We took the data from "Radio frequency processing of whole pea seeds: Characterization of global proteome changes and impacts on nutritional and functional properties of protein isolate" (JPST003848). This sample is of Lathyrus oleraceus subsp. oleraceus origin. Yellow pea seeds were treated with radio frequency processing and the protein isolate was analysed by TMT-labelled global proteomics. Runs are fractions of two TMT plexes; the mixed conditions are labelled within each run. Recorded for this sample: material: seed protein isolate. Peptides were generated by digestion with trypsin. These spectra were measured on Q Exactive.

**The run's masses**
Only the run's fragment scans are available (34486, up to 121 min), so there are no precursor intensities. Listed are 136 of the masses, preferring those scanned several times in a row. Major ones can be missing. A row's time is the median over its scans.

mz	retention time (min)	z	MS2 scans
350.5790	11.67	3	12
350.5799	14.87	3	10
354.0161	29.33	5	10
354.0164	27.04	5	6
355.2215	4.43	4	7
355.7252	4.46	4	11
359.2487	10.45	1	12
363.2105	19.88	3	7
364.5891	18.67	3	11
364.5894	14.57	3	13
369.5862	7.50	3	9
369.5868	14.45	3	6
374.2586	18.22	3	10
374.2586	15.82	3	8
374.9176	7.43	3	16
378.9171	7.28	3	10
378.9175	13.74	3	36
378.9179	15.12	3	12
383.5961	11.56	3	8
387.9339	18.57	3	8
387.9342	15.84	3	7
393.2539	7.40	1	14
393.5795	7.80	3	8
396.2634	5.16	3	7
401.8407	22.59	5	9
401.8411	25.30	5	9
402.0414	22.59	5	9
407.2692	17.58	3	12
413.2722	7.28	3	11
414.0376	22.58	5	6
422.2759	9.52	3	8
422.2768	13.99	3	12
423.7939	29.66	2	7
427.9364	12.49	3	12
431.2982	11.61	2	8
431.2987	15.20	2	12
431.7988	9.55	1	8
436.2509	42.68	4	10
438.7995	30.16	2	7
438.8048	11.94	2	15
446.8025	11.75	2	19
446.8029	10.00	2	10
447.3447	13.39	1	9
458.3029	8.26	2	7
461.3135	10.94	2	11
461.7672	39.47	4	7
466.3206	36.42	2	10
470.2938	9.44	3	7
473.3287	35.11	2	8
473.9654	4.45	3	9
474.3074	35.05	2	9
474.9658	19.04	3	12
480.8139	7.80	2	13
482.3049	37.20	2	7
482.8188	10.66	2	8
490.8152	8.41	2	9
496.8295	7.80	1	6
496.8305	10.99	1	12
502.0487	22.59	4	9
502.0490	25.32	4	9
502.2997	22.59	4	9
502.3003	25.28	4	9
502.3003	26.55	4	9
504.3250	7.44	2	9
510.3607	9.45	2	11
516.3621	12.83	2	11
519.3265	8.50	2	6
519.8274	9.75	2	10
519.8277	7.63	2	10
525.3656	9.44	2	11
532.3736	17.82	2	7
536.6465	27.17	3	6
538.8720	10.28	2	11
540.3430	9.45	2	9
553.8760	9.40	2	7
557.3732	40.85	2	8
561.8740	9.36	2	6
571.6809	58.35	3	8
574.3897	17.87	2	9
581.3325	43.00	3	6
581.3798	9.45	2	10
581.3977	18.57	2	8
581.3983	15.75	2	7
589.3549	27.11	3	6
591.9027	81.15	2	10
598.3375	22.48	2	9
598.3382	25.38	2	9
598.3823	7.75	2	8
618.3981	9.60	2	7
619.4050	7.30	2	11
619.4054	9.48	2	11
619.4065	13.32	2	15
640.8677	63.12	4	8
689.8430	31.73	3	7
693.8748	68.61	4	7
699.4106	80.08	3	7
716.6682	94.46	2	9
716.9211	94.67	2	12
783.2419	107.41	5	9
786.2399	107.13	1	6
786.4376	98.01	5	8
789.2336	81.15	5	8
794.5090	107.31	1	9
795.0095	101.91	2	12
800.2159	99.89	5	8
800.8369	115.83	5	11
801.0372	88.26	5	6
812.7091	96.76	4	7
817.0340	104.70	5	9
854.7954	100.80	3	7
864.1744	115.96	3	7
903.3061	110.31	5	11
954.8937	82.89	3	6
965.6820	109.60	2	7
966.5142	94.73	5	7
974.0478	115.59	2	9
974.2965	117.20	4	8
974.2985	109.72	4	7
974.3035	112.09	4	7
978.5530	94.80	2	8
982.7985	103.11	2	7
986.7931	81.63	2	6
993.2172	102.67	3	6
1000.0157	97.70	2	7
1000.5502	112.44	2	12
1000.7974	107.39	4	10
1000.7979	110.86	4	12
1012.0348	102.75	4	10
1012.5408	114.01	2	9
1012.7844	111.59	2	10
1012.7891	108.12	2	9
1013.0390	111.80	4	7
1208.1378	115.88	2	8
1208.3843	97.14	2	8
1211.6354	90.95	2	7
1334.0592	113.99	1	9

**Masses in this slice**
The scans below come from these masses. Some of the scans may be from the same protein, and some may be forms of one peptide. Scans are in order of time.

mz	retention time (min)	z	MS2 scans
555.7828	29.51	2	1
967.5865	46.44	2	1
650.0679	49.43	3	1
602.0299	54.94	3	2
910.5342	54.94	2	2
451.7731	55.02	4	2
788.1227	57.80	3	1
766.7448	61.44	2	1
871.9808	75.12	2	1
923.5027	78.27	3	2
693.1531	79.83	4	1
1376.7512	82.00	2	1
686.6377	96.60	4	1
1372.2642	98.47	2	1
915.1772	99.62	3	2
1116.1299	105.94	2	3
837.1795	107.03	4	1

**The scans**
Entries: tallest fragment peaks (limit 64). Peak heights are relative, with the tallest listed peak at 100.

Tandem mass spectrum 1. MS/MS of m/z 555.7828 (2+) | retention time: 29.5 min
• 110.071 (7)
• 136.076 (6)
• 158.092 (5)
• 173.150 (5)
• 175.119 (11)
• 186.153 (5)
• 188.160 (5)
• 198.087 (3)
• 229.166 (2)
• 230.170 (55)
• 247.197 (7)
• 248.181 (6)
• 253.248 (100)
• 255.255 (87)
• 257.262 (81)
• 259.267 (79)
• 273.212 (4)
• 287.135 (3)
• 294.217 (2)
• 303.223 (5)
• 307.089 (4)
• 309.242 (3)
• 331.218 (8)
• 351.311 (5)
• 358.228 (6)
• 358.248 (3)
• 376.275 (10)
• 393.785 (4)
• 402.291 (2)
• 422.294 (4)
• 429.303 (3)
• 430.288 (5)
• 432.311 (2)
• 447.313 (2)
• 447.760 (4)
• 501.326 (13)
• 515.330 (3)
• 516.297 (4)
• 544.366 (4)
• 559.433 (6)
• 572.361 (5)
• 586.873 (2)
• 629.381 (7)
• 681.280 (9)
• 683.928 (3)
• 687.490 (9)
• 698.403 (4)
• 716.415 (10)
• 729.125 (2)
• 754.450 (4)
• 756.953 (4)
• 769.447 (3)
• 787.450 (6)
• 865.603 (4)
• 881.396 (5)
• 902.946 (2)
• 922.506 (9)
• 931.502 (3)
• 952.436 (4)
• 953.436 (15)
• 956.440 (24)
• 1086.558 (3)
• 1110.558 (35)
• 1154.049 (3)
Proposed sequence: [+229.1629]-TVAAGSAC[+45.9877]R (strong)
Peak annotations: 158.092 = y(1)-NH3, 175.119 = y(1), 230.170 = tag ion, 303.223 = a(1), 307.089 = y(2)-NH3, 331.218 = b(1), 402.291 = a(2), 430.288 = b(2), 501.326 = b(3), 544.366 = a(4), 572.361 = b(4), 629.381 = b(5), 681.280 = y(7), 698.403 = b(6)-H2O, 716.415 = b(6), 769.447 = b(7)-H2O, 787.450 = b(7), 1110.558 = parent

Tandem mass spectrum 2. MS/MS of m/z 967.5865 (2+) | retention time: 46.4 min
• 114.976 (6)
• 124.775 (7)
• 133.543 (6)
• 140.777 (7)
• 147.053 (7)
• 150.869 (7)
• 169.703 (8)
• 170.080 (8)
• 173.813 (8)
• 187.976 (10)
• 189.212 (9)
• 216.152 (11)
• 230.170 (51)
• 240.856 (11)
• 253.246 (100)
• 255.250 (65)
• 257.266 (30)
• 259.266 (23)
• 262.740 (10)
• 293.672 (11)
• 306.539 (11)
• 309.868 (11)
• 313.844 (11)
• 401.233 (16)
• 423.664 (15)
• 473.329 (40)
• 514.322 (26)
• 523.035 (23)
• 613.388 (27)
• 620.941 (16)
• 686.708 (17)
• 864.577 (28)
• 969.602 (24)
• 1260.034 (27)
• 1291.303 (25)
Proposed sequence: (tmt)-GNIVQFSEK(tmt)PK(tmt) (strong)
Peak annotations: 230.170 = tag ion, 401.233 = b(2), 473.329 = y(2), 514.322 = b(3), 613.388 = b(4)

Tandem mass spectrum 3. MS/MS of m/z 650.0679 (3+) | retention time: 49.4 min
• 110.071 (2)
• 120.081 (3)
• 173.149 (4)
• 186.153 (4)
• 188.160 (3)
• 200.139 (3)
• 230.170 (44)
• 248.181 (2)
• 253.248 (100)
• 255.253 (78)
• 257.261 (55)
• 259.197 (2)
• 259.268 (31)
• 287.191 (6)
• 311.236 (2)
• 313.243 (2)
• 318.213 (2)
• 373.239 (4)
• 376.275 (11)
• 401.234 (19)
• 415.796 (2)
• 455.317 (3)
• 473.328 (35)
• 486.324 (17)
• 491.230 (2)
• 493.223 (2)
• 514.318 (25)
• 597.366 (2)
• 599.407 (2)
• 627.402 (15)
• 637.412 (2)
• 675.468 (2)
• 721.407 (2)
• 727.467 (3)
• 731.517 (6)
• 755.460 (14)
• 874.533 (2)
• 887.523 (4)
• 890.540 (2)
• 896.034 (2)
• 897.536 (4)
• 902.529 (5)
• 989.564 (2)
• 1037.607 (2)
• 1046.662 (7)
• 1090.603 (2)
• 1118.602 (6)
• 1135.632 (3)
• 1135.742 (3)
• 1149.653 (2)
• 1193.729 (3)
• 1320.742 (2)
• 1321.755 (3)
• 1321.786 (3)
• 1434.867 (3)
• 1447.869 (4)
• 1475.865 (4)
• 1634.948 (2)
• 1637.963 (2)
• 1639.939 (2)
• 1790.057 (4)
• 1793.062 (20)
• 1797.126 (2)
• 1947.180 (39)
Proposed sequence: (tmt)-GNIIQFSEK(tmt)PK(tmt) (very strong)
Peak annotations: 120.081 = imm F, 230.170 = tag ion, 259.197 = a(1), 287.191 = b(1), 373.239 = a(2), 376.275 = y(1), 401.234 = b(2), 415.796 = y(3)^2+, 455.317 = y(2)-H2O, 473.328 = y(2), 486.324 = a(3), 514.318 = b(3), 597.366 = y(6)^2+, 599.407 = a(4), 627.402 = b(4), 721.407 = int. FSEK(tmt), 727.467 = a(5), 755.460 = b(5), 874.533 = a(6), 902.529 = b(6), 989.564 = b(7), 1046.662 = y(5), 1090.603 = a(8), 1118.602 = b(8), 1193.729 = y(6), 1321.786 = y(7), 1434.867 = y(8), 1447.869 = a(9), 1475.865 = b(9)

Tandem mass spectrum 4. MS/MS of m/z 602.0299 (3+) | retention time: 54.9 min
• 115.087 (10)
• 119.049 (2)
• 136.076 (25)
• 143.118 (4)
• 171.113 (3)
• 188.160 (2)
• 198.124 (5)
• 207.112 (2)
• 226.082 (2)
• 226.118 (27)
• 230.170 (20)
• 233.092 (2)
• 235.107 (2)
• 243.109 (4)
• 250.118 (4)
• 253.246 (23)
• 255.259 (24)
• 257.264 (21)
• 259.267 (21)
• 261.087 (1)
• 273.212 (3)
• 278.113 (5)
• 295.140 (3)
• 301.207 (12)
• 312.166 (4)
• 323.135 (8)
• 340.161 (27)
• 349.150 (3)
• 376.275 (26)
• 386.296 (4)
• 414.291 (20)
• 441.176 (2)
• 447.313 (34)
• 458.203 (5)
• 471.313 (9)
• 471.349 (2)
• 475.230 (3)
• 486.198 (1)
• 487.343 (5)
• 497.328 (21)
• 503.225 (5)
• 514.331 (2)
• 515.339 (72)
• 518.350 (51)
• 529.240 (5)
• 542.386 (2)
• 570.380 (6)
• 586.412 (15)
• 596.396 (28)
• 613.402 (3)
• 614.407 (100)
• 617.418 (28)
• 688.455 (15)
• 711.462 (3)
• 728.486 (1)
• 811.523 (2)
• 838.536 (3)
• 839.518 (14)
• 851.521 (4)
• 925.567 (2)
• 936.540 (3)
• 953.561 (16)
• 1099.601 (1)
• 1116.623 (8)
Proposed sequence: (tmt)-ALTVPQNYAVAAK(tmt) (very strong)
Peak annotations: 136.076 = imm Y, 143.118 = int. AV-CO, 171.113 = int. AV, 198.124 = int. PQ-CO, 207.112 = int. YA-CO, 226.118 = int. PQ, 230.170 = tag ion, 235.107 = int. YA, 243.109 = int. QN, 250.118 = int. NY-CO, 273.212 = a(1), 278.113 = int. NY, 301.207 = b(1), 340.161 = int. PQN, 349.150 = int. NYA, 376.275 = y(1), 386.296 = a(2), 414.291 = b(2), 447.313 = y(2), 487.343 = a(3), 497.328 = b(3)-H2O, 503.225 = int. PQNY, 515.339 = b(3), 518.350 = y(3), 586.412 = a(4), 596.396 = b(4)-H2O, 614.407 = b(4), 617.418 = y(4), 688.455 = y(5), 711.462 = b(5), 811.523 = a(6), 839.518 = b(6), 851.521 = y(6), 925.567 = a(7), 936.540 = b(7)-NH3, 953.561 = b(7), 1099.601 = b(8)-NH3, 1116.623 = b(8)

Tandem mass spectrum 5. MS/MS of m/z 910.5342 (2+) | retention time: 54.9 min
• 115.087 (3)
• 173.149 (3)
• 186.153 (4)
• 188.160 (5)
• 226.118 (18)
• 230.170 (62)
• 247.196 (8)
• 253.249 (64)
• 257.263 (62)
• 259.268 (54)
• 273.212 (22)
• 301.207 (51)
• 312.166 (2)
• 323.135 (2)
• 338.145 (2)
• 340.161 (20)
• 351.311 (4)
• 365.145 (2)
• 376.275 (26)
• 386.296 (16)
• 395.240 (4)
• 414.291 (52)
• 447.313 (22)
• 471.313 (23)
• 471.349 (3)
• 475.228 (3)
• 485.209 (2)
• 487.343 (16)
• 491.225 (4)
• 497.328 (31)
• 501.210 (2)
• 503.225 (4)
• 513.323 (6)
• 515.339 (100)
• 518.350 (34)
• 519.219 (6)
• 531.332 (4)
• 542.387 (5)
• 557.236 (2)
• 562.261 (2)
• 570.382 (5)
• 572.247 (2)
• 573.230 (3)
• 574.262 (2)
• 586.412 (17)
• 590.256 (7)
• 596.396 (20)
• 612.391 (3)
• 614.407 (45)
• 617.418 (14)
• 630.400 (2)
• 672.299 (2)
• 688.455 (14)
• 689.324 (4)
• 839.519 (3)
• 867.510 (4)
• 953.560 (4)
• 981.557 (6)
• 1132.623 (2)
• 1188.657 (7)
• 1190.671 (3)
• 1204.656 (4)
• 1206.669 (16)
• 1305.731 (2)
Proposed sequence: no reliable match

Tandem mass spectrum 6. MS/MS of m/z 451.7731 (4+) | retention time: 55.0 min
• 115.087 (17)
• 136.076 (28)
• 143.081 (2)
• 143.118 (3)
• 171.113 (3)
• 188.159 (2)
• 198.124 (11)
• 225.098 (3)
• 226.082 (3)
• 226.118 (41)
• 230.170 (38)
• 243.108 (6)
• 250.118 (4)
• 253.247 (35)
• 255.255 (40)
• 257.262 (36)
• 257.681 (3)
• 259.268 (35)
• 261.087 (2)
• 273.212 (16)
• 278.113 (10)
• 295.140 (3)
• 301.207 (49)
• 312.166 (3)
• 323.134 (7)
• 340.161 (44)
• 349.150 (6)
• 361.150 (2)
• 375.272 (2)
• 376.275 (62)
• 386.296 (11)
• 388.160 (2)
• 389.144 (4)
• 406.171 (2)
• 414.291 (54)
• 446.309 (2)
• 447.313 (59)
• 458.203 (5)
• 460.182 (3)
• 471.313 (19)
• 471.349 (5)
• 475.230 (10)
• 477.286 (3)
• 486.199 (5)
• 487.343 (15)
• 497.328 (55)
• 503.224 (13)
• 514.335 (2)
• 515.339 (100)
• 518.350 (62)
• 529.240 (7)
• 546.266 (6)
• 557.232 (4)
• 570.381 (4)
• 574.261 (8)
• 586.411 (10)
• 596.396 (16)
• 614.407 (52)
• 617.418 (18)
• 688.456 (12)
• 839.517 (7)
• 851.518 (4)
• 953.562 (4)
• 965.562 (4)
The same neutral mass as scan 4, in a different charge state and at about the same time. Recurring here: that scan's b(6), b(7), y(1), y(2), y(3), y(4), y(5) and y(6).
Proposed sequence: (tmt)-ALTVPQNYAVAAK(tmt) (very strong)
Peak annotations: 115.087 = int. AA-CO, 136.076 = imm Y, 143.081 = int. AA, 143.118 = int. AV-CO, 171.113 = int. AV, 198.124 = int. PQ-CO, 226.118 = int. PQ, 230.170 = tag ion, 243.108 = int. QN, 250.118 = int. NY-CO, 273.212 = a(1), 278.113 = int. NY, 301.207 = b(1), 340.161 = int. PQN, 349.150 = int. NYA, 376.275 = y(1), 386.296 = a(2), 406.171 = int. QNY, 414.291 = b(2), 447.313 = y(2), 487.343 = a(3), 497.328 = b(3)-H2O, 503.224 = int. PQNY, 515.339 = b(3), 518.350 = y(3), 574.261 = int. PQNYA, 586.411 = a(4), 596.396 = b(4)-H2O, 614.407 = b(4), 617.418 = y(4), 688.456 = y(5), 839.517 = b(6), 851.518 = y(6), 953.562 = b(7), 965.562 = y(7)

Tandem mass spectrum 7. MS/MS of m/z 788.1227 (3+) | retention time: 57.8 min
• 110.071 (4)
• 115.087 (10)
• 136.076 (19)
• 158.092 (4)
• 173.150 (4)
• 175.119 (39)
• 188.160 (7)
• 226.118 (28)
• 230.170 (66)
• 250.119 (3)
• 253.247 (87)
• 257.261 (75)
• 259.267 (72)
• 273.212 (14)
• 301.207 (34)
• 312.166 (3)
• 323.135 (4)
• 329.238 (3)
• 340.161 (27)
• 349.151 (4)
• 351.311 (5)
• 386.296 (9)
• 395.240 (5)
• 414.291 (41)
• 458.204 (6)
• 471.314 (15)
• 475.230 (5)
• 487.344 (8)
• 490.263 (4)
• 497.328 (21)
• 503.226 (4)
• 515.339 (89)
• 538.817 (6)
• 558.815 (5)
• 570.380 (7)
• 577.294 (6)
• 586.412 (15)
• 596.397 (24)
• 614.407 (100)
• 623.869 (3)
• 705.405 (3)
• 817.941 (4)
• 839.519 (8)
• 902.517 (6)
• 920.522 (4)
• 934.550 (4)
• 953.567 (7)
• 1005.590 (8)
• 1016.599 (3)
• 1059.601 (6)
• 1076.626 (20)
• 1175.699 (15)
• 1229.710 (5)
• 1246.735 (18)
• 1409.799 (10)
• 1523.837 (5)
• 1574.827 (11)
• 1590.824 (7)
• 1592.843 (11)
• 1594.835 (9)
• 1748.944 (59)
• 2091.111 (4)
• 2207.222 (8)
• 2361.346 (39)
Compared with scan 4, this peptide measures about 558.28 Da heavier. The peaks in common include scan 4's b(1), b(2), b(3), b(4), b(6) and b(7). Shifted by that mass: scan 4's y(1) to 934.550 (y(6) here), y(2) to 1005.590 (y(7) here), y(3) to 1076.626 (y(8) here), y(4) to 1175.699 (y(9) here), y(5) to 1246.735 (y(10) here).
Proposed sequence: (tmt)-ALTVPQNYAVAAK(tmt)SLSDR (very strong)
Peak annotations: 136.076 = imm Y, 158.092 = y(1)-NH3, 175.119 = y(1), 226.118 = int. PQ, 230.170 = tag ion, 273.212 = a(1), 301.207 = b(1), 340.161 = int. PQN, 349.151 = int. NYA, 386.296 = a(2), 414.291 = b(2), 487.344 = a(3), 490.263 = y(4), 497.328 = b(3)-H2O, 503.226 = int. PQNY, 515.339 = b(3), 538.817 = y(8)^2+, 577.294 = y(5), 586.412 = a(4), 596.397 = b(4)-H2O, 614.407 = b(4), 623.869 = y(10)^2+, 705.405 = y(11)^2+, 817.941 = y(13)-NH3^2+, 839.519 = b(6), 934.550 = y(6), 953.567 = b(7), 1005.590 = y(7), 1059.601 = y(8)-NH3, 1076.626 = y(8), 1175.699 = y(9), 1229.710 = y(10)-NH3, 1246.735 = y(10), 1409.799 = y(11), 1523.837 = y(12), 1748.944 = y(14)

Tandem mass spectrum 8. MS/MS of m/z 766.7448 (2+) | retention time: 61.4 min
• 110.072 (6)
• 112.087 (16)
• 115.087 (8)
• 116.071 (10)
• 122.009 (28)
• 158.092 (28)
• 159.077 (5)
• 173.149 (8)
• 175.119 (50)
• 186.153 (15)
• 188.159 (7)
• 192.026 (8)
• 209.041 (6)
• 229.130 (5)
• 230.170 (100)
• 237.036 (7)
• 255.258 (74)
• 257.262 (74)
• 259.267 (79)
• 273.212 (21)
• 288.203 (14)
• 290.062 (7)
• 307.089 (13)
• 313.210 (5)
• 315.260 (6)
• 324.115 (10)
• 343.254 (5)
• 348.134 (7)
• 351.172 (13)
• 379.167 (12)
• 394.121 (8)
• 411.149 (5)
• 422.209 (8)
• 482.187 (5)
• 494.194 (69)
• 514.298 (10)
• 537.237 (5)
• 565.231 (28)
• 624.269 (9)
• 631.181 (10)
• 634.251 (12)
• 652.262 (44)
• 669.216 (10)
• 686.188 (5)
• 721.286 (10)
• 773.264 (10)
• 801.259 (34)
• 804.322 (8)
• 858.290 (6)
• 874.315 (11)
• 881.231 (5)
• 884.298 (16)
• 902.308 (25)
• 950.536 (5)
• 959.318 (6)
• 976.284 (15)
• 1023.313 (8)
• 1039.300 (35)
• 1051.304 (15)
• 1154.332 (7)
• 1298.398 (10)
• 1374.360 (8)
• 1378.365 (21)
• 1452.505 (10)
Proposed sequence: [+229.1629]-C[+45.9877]DASC[+45.9877]TC[+45.9877]ASC[+45.9877]R (strong)
Peak annotations: 112.087 = imm R-NH3, 158.092 = y(1)-NH3, 175.119 = y(1), 230.170 = tag ion, 307.089 = y(2)-NH3, 324.115 = y(2), 351.172 = a(1), 379.167 = b(1), 394.121 = y(3)-NH3, 411.149 = y(3), 482.187 = y(4), 494.194 = b(2), 537.237 = a(3), 565.231 = b(3), 624.269 = a(4), 631.181 = y(5), 634.251 = b(4)-H2O, 652.262 = b(4), 773.264 = a(5), 801.259 = b(5), 874.315 = a(6), 881.231 = y(7), 884.298 = b(6)-H2O, 902.308 = b(6), 1023.313 = a(7), 1039.300 = y(9), 1051.304 = b(7), 1154.332 = y(10)

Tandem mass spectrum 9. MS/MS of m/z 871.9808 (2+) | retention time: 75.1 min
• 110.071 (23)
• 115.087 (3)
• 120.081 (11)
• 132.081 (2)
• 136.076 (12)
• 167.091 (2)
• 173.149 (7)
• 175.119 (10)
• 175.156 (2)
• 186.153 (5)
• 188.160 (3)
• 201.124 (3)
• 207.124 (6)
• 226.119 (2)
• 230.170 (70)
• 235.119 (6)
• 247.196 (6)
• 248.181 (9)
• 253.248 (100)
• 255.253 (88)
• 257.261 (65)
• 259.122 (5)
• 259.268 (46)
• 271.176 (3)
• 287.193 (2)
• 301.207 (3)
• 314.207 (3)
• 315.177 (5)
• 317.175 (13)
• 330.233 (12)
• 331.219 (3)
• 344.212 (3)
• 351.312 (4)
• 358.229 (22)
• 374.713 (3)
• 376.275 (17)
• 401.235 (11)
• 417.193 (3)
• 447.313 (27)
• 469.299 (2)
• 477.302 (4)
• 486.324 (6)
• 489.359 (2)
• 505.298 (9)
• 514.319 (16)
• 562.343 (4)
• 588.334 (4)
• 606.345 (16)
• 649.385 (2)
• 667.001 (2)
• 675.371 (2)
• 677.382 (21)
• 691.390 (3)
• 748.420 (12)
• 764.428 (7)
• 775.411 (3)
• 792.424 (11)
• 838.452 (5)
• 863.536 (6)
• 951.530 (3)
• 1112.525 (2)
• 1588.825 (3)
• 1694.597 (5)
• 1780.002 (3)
Proposed sequence: (tmt)-QFTWIFEDAK(tmt) (very strong)
Peak annotations: 120.081 = imm F, 230.170 = tag ion, 330.233 = a(1), 358.229 = b(1), 376.275 = y(1), 447.313 = y(2), 477.302 = a(2), 505.298 = b(2), 562.343 = y(3), 588.334 = b(3)-H2O, 606.345 = b(3), 764.428 = a(4), 792.424 = b(4), 838.452 = y(5), 951.530 = y(6)

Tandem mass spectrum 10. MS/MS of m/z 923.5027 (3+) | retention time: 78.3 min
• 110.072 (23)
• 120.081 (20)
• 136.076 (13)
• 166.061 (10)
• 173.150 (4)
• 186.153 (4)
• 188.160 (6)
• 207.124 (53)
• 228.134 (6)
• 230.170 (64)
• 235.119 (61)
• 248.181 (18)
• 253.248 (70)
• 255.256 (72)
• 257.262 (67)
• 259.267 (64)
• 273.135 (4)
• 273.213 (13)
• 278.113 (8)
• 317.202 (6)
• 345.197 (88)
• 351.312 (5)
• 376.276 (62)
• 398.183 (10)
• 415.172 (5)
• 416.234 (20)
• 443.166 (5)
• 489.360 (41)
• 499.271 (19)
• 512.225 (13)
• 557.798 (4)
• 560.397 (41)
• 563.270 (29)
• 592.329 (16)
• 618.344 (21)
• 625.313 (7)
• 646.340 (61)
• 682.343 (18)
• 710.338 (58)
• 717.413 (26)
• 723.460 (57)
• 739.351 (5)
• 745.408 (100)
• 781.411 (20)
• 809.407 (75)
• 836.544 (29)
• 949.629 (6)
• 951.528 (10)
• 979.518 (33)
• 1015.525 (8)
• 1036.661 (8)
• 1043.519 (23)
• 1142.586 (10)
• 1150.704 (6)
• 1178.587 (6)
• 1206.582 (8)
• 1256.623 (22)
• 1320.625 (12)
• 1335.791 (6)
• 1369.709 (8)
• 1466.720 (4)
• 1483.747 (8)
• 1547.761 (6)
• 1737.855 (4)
Proposed sequence: (tmt)-N(deam)AM(ox)FVPHYNLNANSIIYALK(tmt) (very strong)
Peak annotations: 110.072 = imm H, 120.081 = imm F, 136.076 = imm Y, 230.170 = tag ion, 317.202 = a(1), 345.197 = b(1), 376.276 = y(1), 398.183 = int. PHY, 415.172 = int. HYN, 416.234 = b(2), 489.360 = y(2), 499.271 = b(3)-CH4SO, 512.225 = int. PHYN, 560.397 = y(3), 563.270 = b(3), 625.313 = int. PHYNL, 646.340 = b(4)-CH4SO, 682.343 = a(4), 710.338 = b(4), 723.460 = y(4), 739.351 = int. PHYNLN, 745.408 = b(5)-CH4SO, 781.411 = a(5), 809.407 = b(5), 836.544 = y(5), 949.629 = y(6), 979.518 = b(7)-CH4SO, 1015.525 = a(7), 1036.661 = y(7), 1043.519 = b(7), 1142.586 = b(8)-CH4SO, 1150.704 = y(8), 1178.587 = a(8), 1206.582 = b(8), 1256.623 = b(9)-CH4SO, 1320.625 = b(9), 1335.791 = y(10), 1369.709 = b(10)-CH4SO, 1483.747 = b(11)-CH4SO, 1547.761 = b(11)

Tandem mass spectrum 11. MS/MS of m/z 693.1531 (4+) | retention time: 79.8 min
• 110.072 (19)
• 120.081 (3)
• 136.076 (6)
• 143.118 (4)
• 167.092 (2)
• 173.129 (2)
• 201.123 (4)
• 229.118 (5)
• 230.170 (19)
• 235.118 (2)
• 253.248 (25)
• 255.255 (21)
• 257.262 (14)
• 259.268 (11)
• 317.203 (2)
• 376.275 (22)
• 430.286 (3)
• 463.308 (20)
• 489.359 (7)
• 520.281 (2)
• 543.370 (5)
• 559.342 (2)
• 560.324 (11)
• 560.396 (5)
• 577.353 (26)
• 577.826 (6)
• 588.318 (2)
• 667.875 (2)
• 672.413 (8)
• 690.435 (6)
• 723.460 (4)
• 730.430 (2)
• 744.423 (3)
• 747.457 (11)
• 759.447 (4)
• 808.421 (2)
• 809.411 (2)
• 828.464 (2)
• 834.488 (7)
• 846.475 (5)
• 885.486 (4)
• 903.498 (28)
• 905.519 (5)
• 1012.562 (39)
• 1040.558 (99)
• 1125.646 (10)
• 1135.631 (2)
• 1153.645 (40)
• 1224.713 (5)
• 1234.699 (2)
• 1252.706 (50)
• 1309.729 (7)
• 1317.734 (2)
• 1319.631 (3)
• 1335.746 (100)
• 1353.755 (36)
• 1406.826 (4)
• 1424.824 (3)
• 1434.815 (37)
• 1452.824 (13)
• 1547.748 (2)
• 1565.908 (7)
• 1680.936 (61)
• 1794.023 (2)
Proposed sequence: (tmt)-SIIESSGHLVTVIDLAASGINSK(tmt) (very strong)
Peak annotations: 110.072 = imm H, 173.129 = int. VT-CO, 201.123 = int. VT, 229.118 = int. ID, 230.170 = tag ion, 317.203 = b(1), 376.275 = y(1), 430.286 = b(2), 463.308 = y(2), 543.370 = b(3), 559.342 = y(3)-H2O, 560.324 = y(3)-NH3, 577.353 = y(3), 672.413 = b(4), 690.435 = y(4), 730.430 = y(5)-NH3, 747.457 = y(5), 759.447 = b(5), 828.464 = b(6)-H2O, 834.488 = y(6), 846.475 = b(6), 885.486 = b(7)-H2O, 903.498 = b(7), 905.519 = y(7), 1012.562 = a(8), 1040.558 = b(8), 1125.646 = a(9), 1135.631 = b(9)-H2O, 1153.645 = b(9), 1224.713 = a(10), 1234.699 = b(10)-H2O, 1252.706 = b(10), 1335.746 = b(11)-H2O, 1353.755 = b(11), 1424.824 = a(12), 1434.815 = b(12)-H2O, 1452.824 = b(12), 1565.908 = b(13), 1680.936 = b(14), 1794.023 = b(15)

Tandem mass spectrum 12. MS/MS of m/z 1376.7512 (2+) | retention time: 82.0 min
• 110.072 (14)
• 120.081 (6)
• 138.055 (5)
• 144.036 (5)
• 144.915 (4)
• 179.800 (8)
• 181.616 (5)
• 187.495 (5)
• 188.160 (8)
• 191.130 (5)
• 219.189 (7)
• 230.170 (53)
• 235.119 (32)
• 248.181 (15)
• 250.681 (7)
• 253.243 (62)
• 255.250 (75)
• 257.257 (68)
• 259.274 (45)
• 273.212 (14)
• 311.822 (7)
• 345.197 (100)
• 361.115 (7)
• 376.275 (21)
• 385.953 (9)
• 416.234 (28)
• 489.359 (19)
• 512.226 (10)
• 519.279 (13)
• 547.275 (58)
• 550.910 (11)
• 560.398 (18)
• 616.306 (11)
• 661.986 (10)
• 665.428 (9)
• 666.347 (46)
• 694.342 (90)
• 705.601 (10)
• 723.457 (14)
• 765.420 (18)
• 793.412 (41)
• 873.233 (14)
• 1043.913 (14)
Against scan 10, the neutral mass is about 16.00 Da lighter. Shared peaks include that scan's b(1), b(2), y(1), y(2), y(3) and y(4). Shifted by that mass: that scan's b(3) to 547.275, b(4) to 694.342, b(5) to 793.412.
Proposed sequence: (tmt)-N(deam)AMFVPHYNLNANSIIYALK(tmt) (strong)
Peak annotations: 110.072 = imm H, 120.081 = imm F, 230.170 = tag ion, 235.119 = int. PH, 345.197 = b(1), 376.275 = y(1), 416.234 = b(2), 489.359 = y(2), 512.226 = int. PHYN, 519.279 = a(3), 547.275 = b(3), 560.398 = y(3), 666.347 = a(4), 694.342 = b(4), 723.457 = y(4), 765.420 = a(5), 793.412 = b(5)

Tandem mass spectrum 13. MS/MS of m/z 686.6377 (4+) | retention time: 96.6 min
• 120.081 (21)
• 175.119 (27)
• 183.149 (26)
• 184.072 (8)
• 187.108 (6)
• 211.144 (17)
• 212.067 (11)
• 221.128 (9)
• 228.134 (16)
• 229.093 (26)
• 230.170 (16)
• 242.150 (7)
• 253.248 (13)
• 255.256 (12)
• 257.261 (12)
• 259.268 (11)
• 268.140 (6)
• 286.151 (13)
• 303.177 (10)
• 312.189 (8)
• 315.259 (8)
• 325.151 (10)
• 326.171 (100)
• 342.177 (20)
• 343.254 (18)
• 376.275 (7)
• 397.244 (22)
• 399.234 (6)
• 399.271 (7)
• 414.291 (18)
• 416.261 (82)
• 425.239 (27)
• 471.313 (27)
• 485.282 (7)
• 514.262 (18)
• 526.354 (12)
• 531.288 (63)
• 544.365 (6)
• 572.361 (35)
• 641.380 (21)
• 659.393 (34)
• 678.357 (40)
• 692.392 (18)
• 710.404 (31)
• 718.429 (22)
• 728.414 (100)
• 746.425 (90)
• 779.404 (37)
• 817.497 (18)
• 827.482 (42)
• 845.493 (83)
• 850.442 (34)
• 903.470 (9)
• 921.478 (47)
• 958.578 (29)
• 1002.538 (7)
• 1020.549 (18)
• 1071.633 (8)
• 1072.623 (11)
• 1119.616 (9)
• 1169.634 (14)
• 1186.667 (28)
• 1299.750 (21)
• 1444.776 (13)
Proposed sequence: (tmt)-LAGTSSVINNLPLDVVAATFN(deam)LQR (very strong)
Peak annotations: 120.081 = imm F, 175.119 = y(1), 183.149 = int. LP-CO, 187.108 = int. SV, 211.144 = int. LP, 228.134 = int. IN, 229.093 = int. NN, 230.170 = tag ion, 242.150 = int. LQ, 286.151 = y(2)-NH3, 303.177 = y(2), 315.259 = a(1), 326.171 = int. PLD, 342.177 = int. INN, 343.254 = b(1), 399.234 = y(3)-NH3, 414.291 = b(2), 416.261 = y(3), 425.239 = int. PLDV, 471.313 = b(3), 514.262 = y(4)-NH3, 531.288 = y(4), 544.365 = a(4), 572.361 = b(4), 641.380 = b(5)-H2O, 659.393 = b(5), 678.357 = y(5), 718.429 = a(6), 728.414 = b(6)-H2O, 746.425 = b(6), 779.404 = y(6), 817.497 = a(7), 827.482 = b(7)-H2O, 845.493 = b(7), 850.442 = y(7), 903.470 = y(8)-H2O, 921.478 = y(8), 958.578 = b(8), 1002.538 = y(9)-H2O, 1020.549 = y(9), 1072.623 = b(9), 1119.616 = y(10), 1169.634 = b(10)-NH3, 1186.667 = b(10), 1299.750 = b(11), 1444.776 = y(13)

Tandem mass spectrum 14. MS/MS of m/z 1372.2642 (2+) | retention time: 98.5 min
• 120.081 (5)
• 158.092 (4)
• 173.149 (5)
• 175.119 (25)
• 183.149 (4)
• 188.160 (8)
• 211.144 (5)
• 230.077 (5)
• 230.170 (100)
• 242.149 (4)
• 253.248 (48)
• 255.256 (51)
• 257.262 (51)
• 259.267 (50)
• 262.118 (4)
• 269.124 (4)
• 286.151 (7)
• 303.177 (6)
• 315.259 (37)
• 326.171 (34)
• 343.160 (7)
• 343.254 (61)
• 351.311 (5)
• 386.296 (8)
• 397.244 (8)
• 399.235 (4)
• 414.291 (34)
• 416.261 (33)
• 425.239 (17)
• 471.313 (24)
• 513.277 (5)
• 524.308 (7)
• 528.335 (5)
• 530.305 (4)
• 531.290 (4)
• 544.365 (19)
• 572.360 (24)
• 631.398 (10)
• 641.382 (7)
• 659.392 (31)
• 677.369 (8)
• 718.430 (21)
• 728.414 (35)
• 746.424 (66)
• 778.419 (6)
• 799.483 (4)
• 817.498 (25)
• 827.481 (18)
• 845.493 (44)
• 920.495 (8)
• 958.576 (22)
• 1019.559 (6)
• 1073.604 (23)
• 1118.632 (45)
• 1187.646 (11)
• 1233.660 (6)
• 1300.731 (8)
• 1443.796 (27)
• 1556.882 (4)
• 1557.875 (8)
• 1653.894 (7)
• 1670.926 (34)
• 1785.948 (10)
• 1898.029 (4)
The same neutral mass as scan 13, at another charge, but 2 min later. A modification may sit on another residue here, which would move the fragments between the two sites. Shared peaks include scan 13's b(4), b(5), b(6), b(7), b(8), y(1), y(2) and y(3).
Proposed sequence: (tmt)-LAGTSSVIN(deam)NLPLDVVAATFNLQR (very strong)
Peak annotations: 120.081 = imm F, 158.092 = y(1)-NH3, 175.119 = y(1), 183.149 = int. LP-CO, 211.144 = int. LP, 230.077 = int. N(deam)N, 230.170 = tag ion, 242.149 = int. LQ, 262.118 = int. FN, 286.151 = y(2)-NH3, 303.177 = y(2), 315.259 = a(1), 326.171 = int. PLD, 343.160 = int. IN(deam)N, 343.254 = b(1), 386.296 = a(2), 399.235 = y(3)-NH3, 414.291 = b(2), 416.261 = y(3), 425.239 = int. PLDV, 471.313 = b(3), 513.277 = y(4)-NH3, 524.308 = int. PLDVV, 530.305 = y(4), 544.365 = a(4), 572.360 = b(4), 631.398 = a(5), 641.382 = b(5)-H2O, 659.392 = b(5), 677.369 = y(5), 718.430 = a(6), 728.414 = b(6)-H2O, 746.424 = b(6), 778.419 = y(6), 817.498 = a(7), 827.481 = b(7)-H2O, 845.493 = b(7), 920.495 = y(8), 958.576 = b(8), 1019.559 = y(9), 1073.604 = b(9), 1118.632 = y(10), 1187.646 = b(10), 1233.660 = y(11), 1300.731 = b(11), 1443.796 = y(13), 1556.882 = y(14), 1557.875 = y(14) isotope, 1653.894 = y(15)-NH3, 1670.926 = y(15), 1785.948 = y(16)

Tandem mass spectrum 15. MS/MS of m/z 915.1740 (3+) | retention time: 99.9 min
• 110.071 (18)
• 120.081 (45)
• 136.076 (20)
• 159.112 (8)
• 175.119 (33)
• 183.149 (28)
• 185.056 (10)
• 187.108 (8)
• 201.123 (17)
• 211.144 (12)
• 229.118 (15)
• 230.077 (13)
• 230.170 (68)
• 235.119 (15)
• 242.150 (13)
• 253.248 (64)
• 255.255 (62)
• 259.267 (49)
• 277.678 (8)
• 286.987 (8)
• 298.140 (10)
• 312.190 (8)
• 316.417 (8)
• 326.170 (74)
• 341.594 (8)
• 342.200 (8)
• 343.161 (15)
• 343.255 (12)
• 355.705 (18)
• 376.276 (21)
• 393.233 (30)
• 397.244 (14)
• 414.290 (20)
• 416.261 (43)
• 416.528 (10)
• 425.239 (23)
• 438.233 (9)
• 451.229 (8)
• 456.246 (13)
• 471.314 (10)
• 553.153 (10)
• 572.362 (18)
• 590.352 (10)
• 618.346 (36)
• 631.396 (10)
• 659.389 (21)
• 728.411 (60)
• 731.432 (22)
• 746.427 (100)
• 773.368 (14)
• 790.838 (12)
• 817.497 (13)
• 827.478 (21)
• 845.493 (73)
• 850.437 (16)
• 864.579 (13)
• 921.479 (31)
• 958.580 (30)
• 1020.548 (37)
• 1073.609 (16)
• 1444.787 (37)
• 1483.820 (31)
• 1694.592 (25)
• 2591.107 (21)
Same neutral mass as scan 14, in a different charge state. A modification may sit on another residue here, which would move the fragments between the two sites. The peaks in common include scan 14's b(3), b(4), b(5), b(6), b(7), b(8), y(1) and y(3).
Proposed sequence: (tmt)-LAGTSSVINNLPLDVVAATFN(deam)LQR (strong)
Peak annotations: 120.081 = imm F, 175.119 = y(1), 230.170 = tag ion, 242.150 = int. VAA, 326.170 = int. PLD, 343.255 = b(1), 414.290 = b(2), 416.261 = y(3), 425.239 = int. PLDV, 471.314 = b(3), 572.362 = b(4), 631.396 = a(5), 659.389 = b(5), 728.411 = b(6)-H2O, 746.427 = b(6), 817.497 = a(7), 827.478 = b(7)-H2O, 845.493 = b(7), 850.437 = y(7), 921.479 = y(8), 958.580 = b(8), 1020.548 = y(9), 1444.787 = y(13)

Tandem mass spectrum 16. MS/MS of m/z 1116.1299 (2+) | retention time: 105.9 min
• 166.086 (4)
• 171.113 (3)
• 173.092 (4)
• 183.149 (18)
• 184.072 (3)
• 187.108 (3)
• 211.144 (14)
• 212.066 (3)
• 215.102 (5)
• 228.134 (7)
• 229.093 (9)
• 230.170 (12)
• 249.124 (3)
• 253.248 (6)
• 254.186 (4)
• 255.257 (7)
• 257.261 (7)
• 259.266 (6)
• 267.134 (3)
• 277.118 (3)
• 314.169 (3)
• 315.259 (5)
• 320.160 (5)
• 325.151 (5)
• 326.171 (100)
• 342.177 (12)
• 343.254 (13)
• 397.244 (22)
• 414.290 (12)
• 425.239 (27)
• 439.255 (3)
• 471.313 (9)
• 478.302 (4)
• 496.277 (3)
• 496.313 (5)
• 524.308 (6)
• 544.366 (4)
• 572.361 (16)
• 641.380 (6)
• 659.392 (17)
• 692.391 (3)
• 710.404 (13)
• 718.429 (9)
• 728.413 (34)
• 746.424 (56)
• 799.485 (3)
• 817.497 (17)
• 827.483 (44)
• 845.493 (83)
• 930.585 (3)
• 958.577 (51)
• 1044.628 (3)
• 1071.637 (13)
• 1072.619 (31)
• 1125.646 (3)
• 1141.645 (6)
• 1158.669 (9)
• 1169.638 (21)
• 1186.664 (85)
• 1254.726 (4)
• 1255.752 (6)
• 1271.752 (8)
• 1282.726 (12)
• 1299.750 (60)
Relative to scan 15, this peptide measures about 512.25 Da lighter. The peaks in common include scan 15's b(1), b(2), b(3), b(4), b(5), b(6), b(7) and b(8).
Proposed sequence: (tmt)-LAGTSSVINNLPLDVVAATF (very strong)
Peak annotations: 166.086 = y(1), 171.113 = int. VA, 173.092 = int. AT, 183.149 = int. LP-CO, 187.108 = int. SV, 211.144 = int. LP, 215.102 = int. DV, 228.134 = int. IN, 229.093 = int. NN, 230.170 = tag ion, 249.124 = y(2)-H2O, 267.134 = y(2), 314.169 = int. DVV, 315.259 = a(1), 320.160 = y(3)-H2O, 326.171 = int. PLD, 342.177 = int. INN, 343.254 = b(1), 414.290 = b(2), 425.239 = int. PLDV, 439.255 = int. LPLD, 471.313 = b(3), 524.308 = int. PLDVV, 544.366 = a(4), 572.361 = b(4), 641.380 = b(5)-H2O, 659.392 = b(5), 718.429 = a(6), 728.413 = b(6)-H2O, 746.424 = b(6), 817.497 = a(7), 827.483 = b(7)-H2O, 845.493 = b(7), 930.585 = a(8), 958.577 = b(8), 1044.628 = a(9), 1072.619 = b(9), 1158.669 = a(10), 1169.638 = b(10)-NH3, 1186.664 = b(10), 1271.752 = a(11), 1282.726 = b(11)-NH3, 1299.750 = b(11)

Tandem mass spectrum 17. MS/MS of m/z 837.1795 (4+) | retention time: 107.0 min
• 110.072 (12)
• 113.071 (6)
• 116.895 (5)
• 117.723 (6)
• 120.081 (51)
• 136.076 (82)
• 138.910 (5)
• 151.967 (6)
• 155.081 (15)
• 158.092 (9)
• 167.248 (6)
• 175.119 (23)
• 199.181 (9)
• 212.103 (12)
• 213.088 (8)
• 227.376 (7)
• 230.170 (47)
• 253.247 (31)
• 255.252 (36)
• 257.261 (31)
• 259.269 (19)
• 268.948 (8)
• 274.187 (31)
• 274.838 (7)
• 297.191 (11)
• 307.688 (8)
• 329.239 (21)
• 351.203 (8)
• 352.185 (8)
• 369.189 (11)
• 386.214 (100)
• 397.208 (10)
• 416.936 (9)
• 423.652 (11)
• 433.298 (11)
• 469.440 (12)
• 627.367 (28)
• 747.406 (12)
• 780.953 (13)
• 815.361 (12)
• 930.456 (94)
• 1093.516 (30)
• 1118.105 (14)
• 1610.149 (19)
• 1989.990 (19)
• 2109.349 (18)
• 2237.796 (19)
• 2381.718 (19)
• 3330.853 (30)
Proposed sequence: (tmt)-VPSNMGDYFLGPGLEQLIQQLAENDPNR isolated at M+1 (strong)
Peak annotations: 120.081 = imm F, 136.076 = imm Y, 155.081 = int. GP, 158.092 = y(1)-NH3, 175.119 = y(1), 212.103 = int. PN, 213.088 = int. DP, 230.170 = tag ion, 329.239 = b(1), 369.189 = y(3)-NH3, 386.214 = y(3), 397.208 = int. PGLE, 627.367 = b(4), 815.361 = y(7), 930.456 = b(7), 1093.516 = b(8)

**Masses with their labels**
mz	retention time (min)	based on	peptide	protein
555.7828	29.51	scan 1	[+229.1629]-TVAAGSAC[+45.9877]R	Uncharacterized protein (A0A9D5B4W5)
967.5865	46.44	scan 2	(tmt)-GNIVQFSEK(tmt)PK(tmt)	a variant or close relative of agpl1
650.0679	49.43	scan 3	(tmt)-GNIIQFSEK(tmt)PK(tmt)	agpl1
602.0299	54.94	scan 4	(tmt)-ALTVPQNYAVAAK(tmt)	LEGA2 (or a close relative)
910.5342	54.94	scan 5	unknown	-
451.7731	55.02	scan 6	(tmt)-ALTVPQNYAVAAK(tmt)	LEGA2 (or a close relative)
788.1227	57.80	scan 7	(tmt)-ALTVPQNYAVAAK(tmt)SLSDR	LEGA2 (or a close relative)
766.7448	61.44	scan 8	[+229.1629]-C[+45.9877]DASC[+45.9877]TC[+45.9877]ASC[+45.9877]R	Uncharacterized protein (A0A9D5B4W5)
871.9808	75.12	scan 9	(tmt)-QFTWIFEDAK(tmt)	agpl1
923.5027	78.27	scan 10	(tmt)-N(deam)AM(ox)FVPHYNLNANSIIYALK(tmt)	LEGA2 (or a close relative)
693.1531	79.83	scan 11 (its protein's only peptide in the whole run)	(tmt)-SIIESSGHLVTVIDLAASGINSK(tmt)	(S)-hydroxynitrile lyase (A0A9D4XFZ5) (rests on one peptide)
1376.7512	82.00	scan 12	(tmt)-N(deam)AMFVPHYNLNANSIIYALK(tmt)	LEGA2 (or a close relative)
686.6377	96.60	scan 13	(tmt)-LAGTSSVINNLPLDVVAATFN(deam)LQR	LEGA2 (or a close relative)
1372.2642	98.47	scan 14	(tmt)-LAGTSSVIN(deam)NLPLDVVAATFNLQR	LEGA2 (or a close relative)
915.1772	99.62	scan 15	(tmt)-LAGTSSVINNLPLDVVAATFN(deam)LQR	LEGA2 (or a close relative)
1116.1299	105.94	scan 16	(tmt)-LAGTSSVINNLPLDVVAATF	LEGA2 (or a close relative)
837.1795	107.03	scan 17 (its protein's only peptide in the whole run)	(tmt)-VPSNMGDYFLGPGLEQLIQQLAENDPNR isolated at M+1	RING-type E3 ubiquitin transferase (A0A9D5AAZ5) (rests on one peptide)

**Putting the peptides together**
- Scans 1 and 8: 2 peptides of Uncharacterized protein (KIW84_034688, A0A9D5B4W5). These scans cover residues 59-78 of its 79 residues.
- Scans 2, 3 and 9: 3 peptides of Glucose-1-phosphate adenylyltransferase (agpl1, Q43819) or of its close relatives.
- Scans 4, 6, 7, 10, 12, 13, 14, 15 and 16: 5 peptides of Legumin A2 (LEGA2, P15838). These scans cover residues 392-411, 436-453 and 470-493 of its 520 residues. Each could also come from a close relative.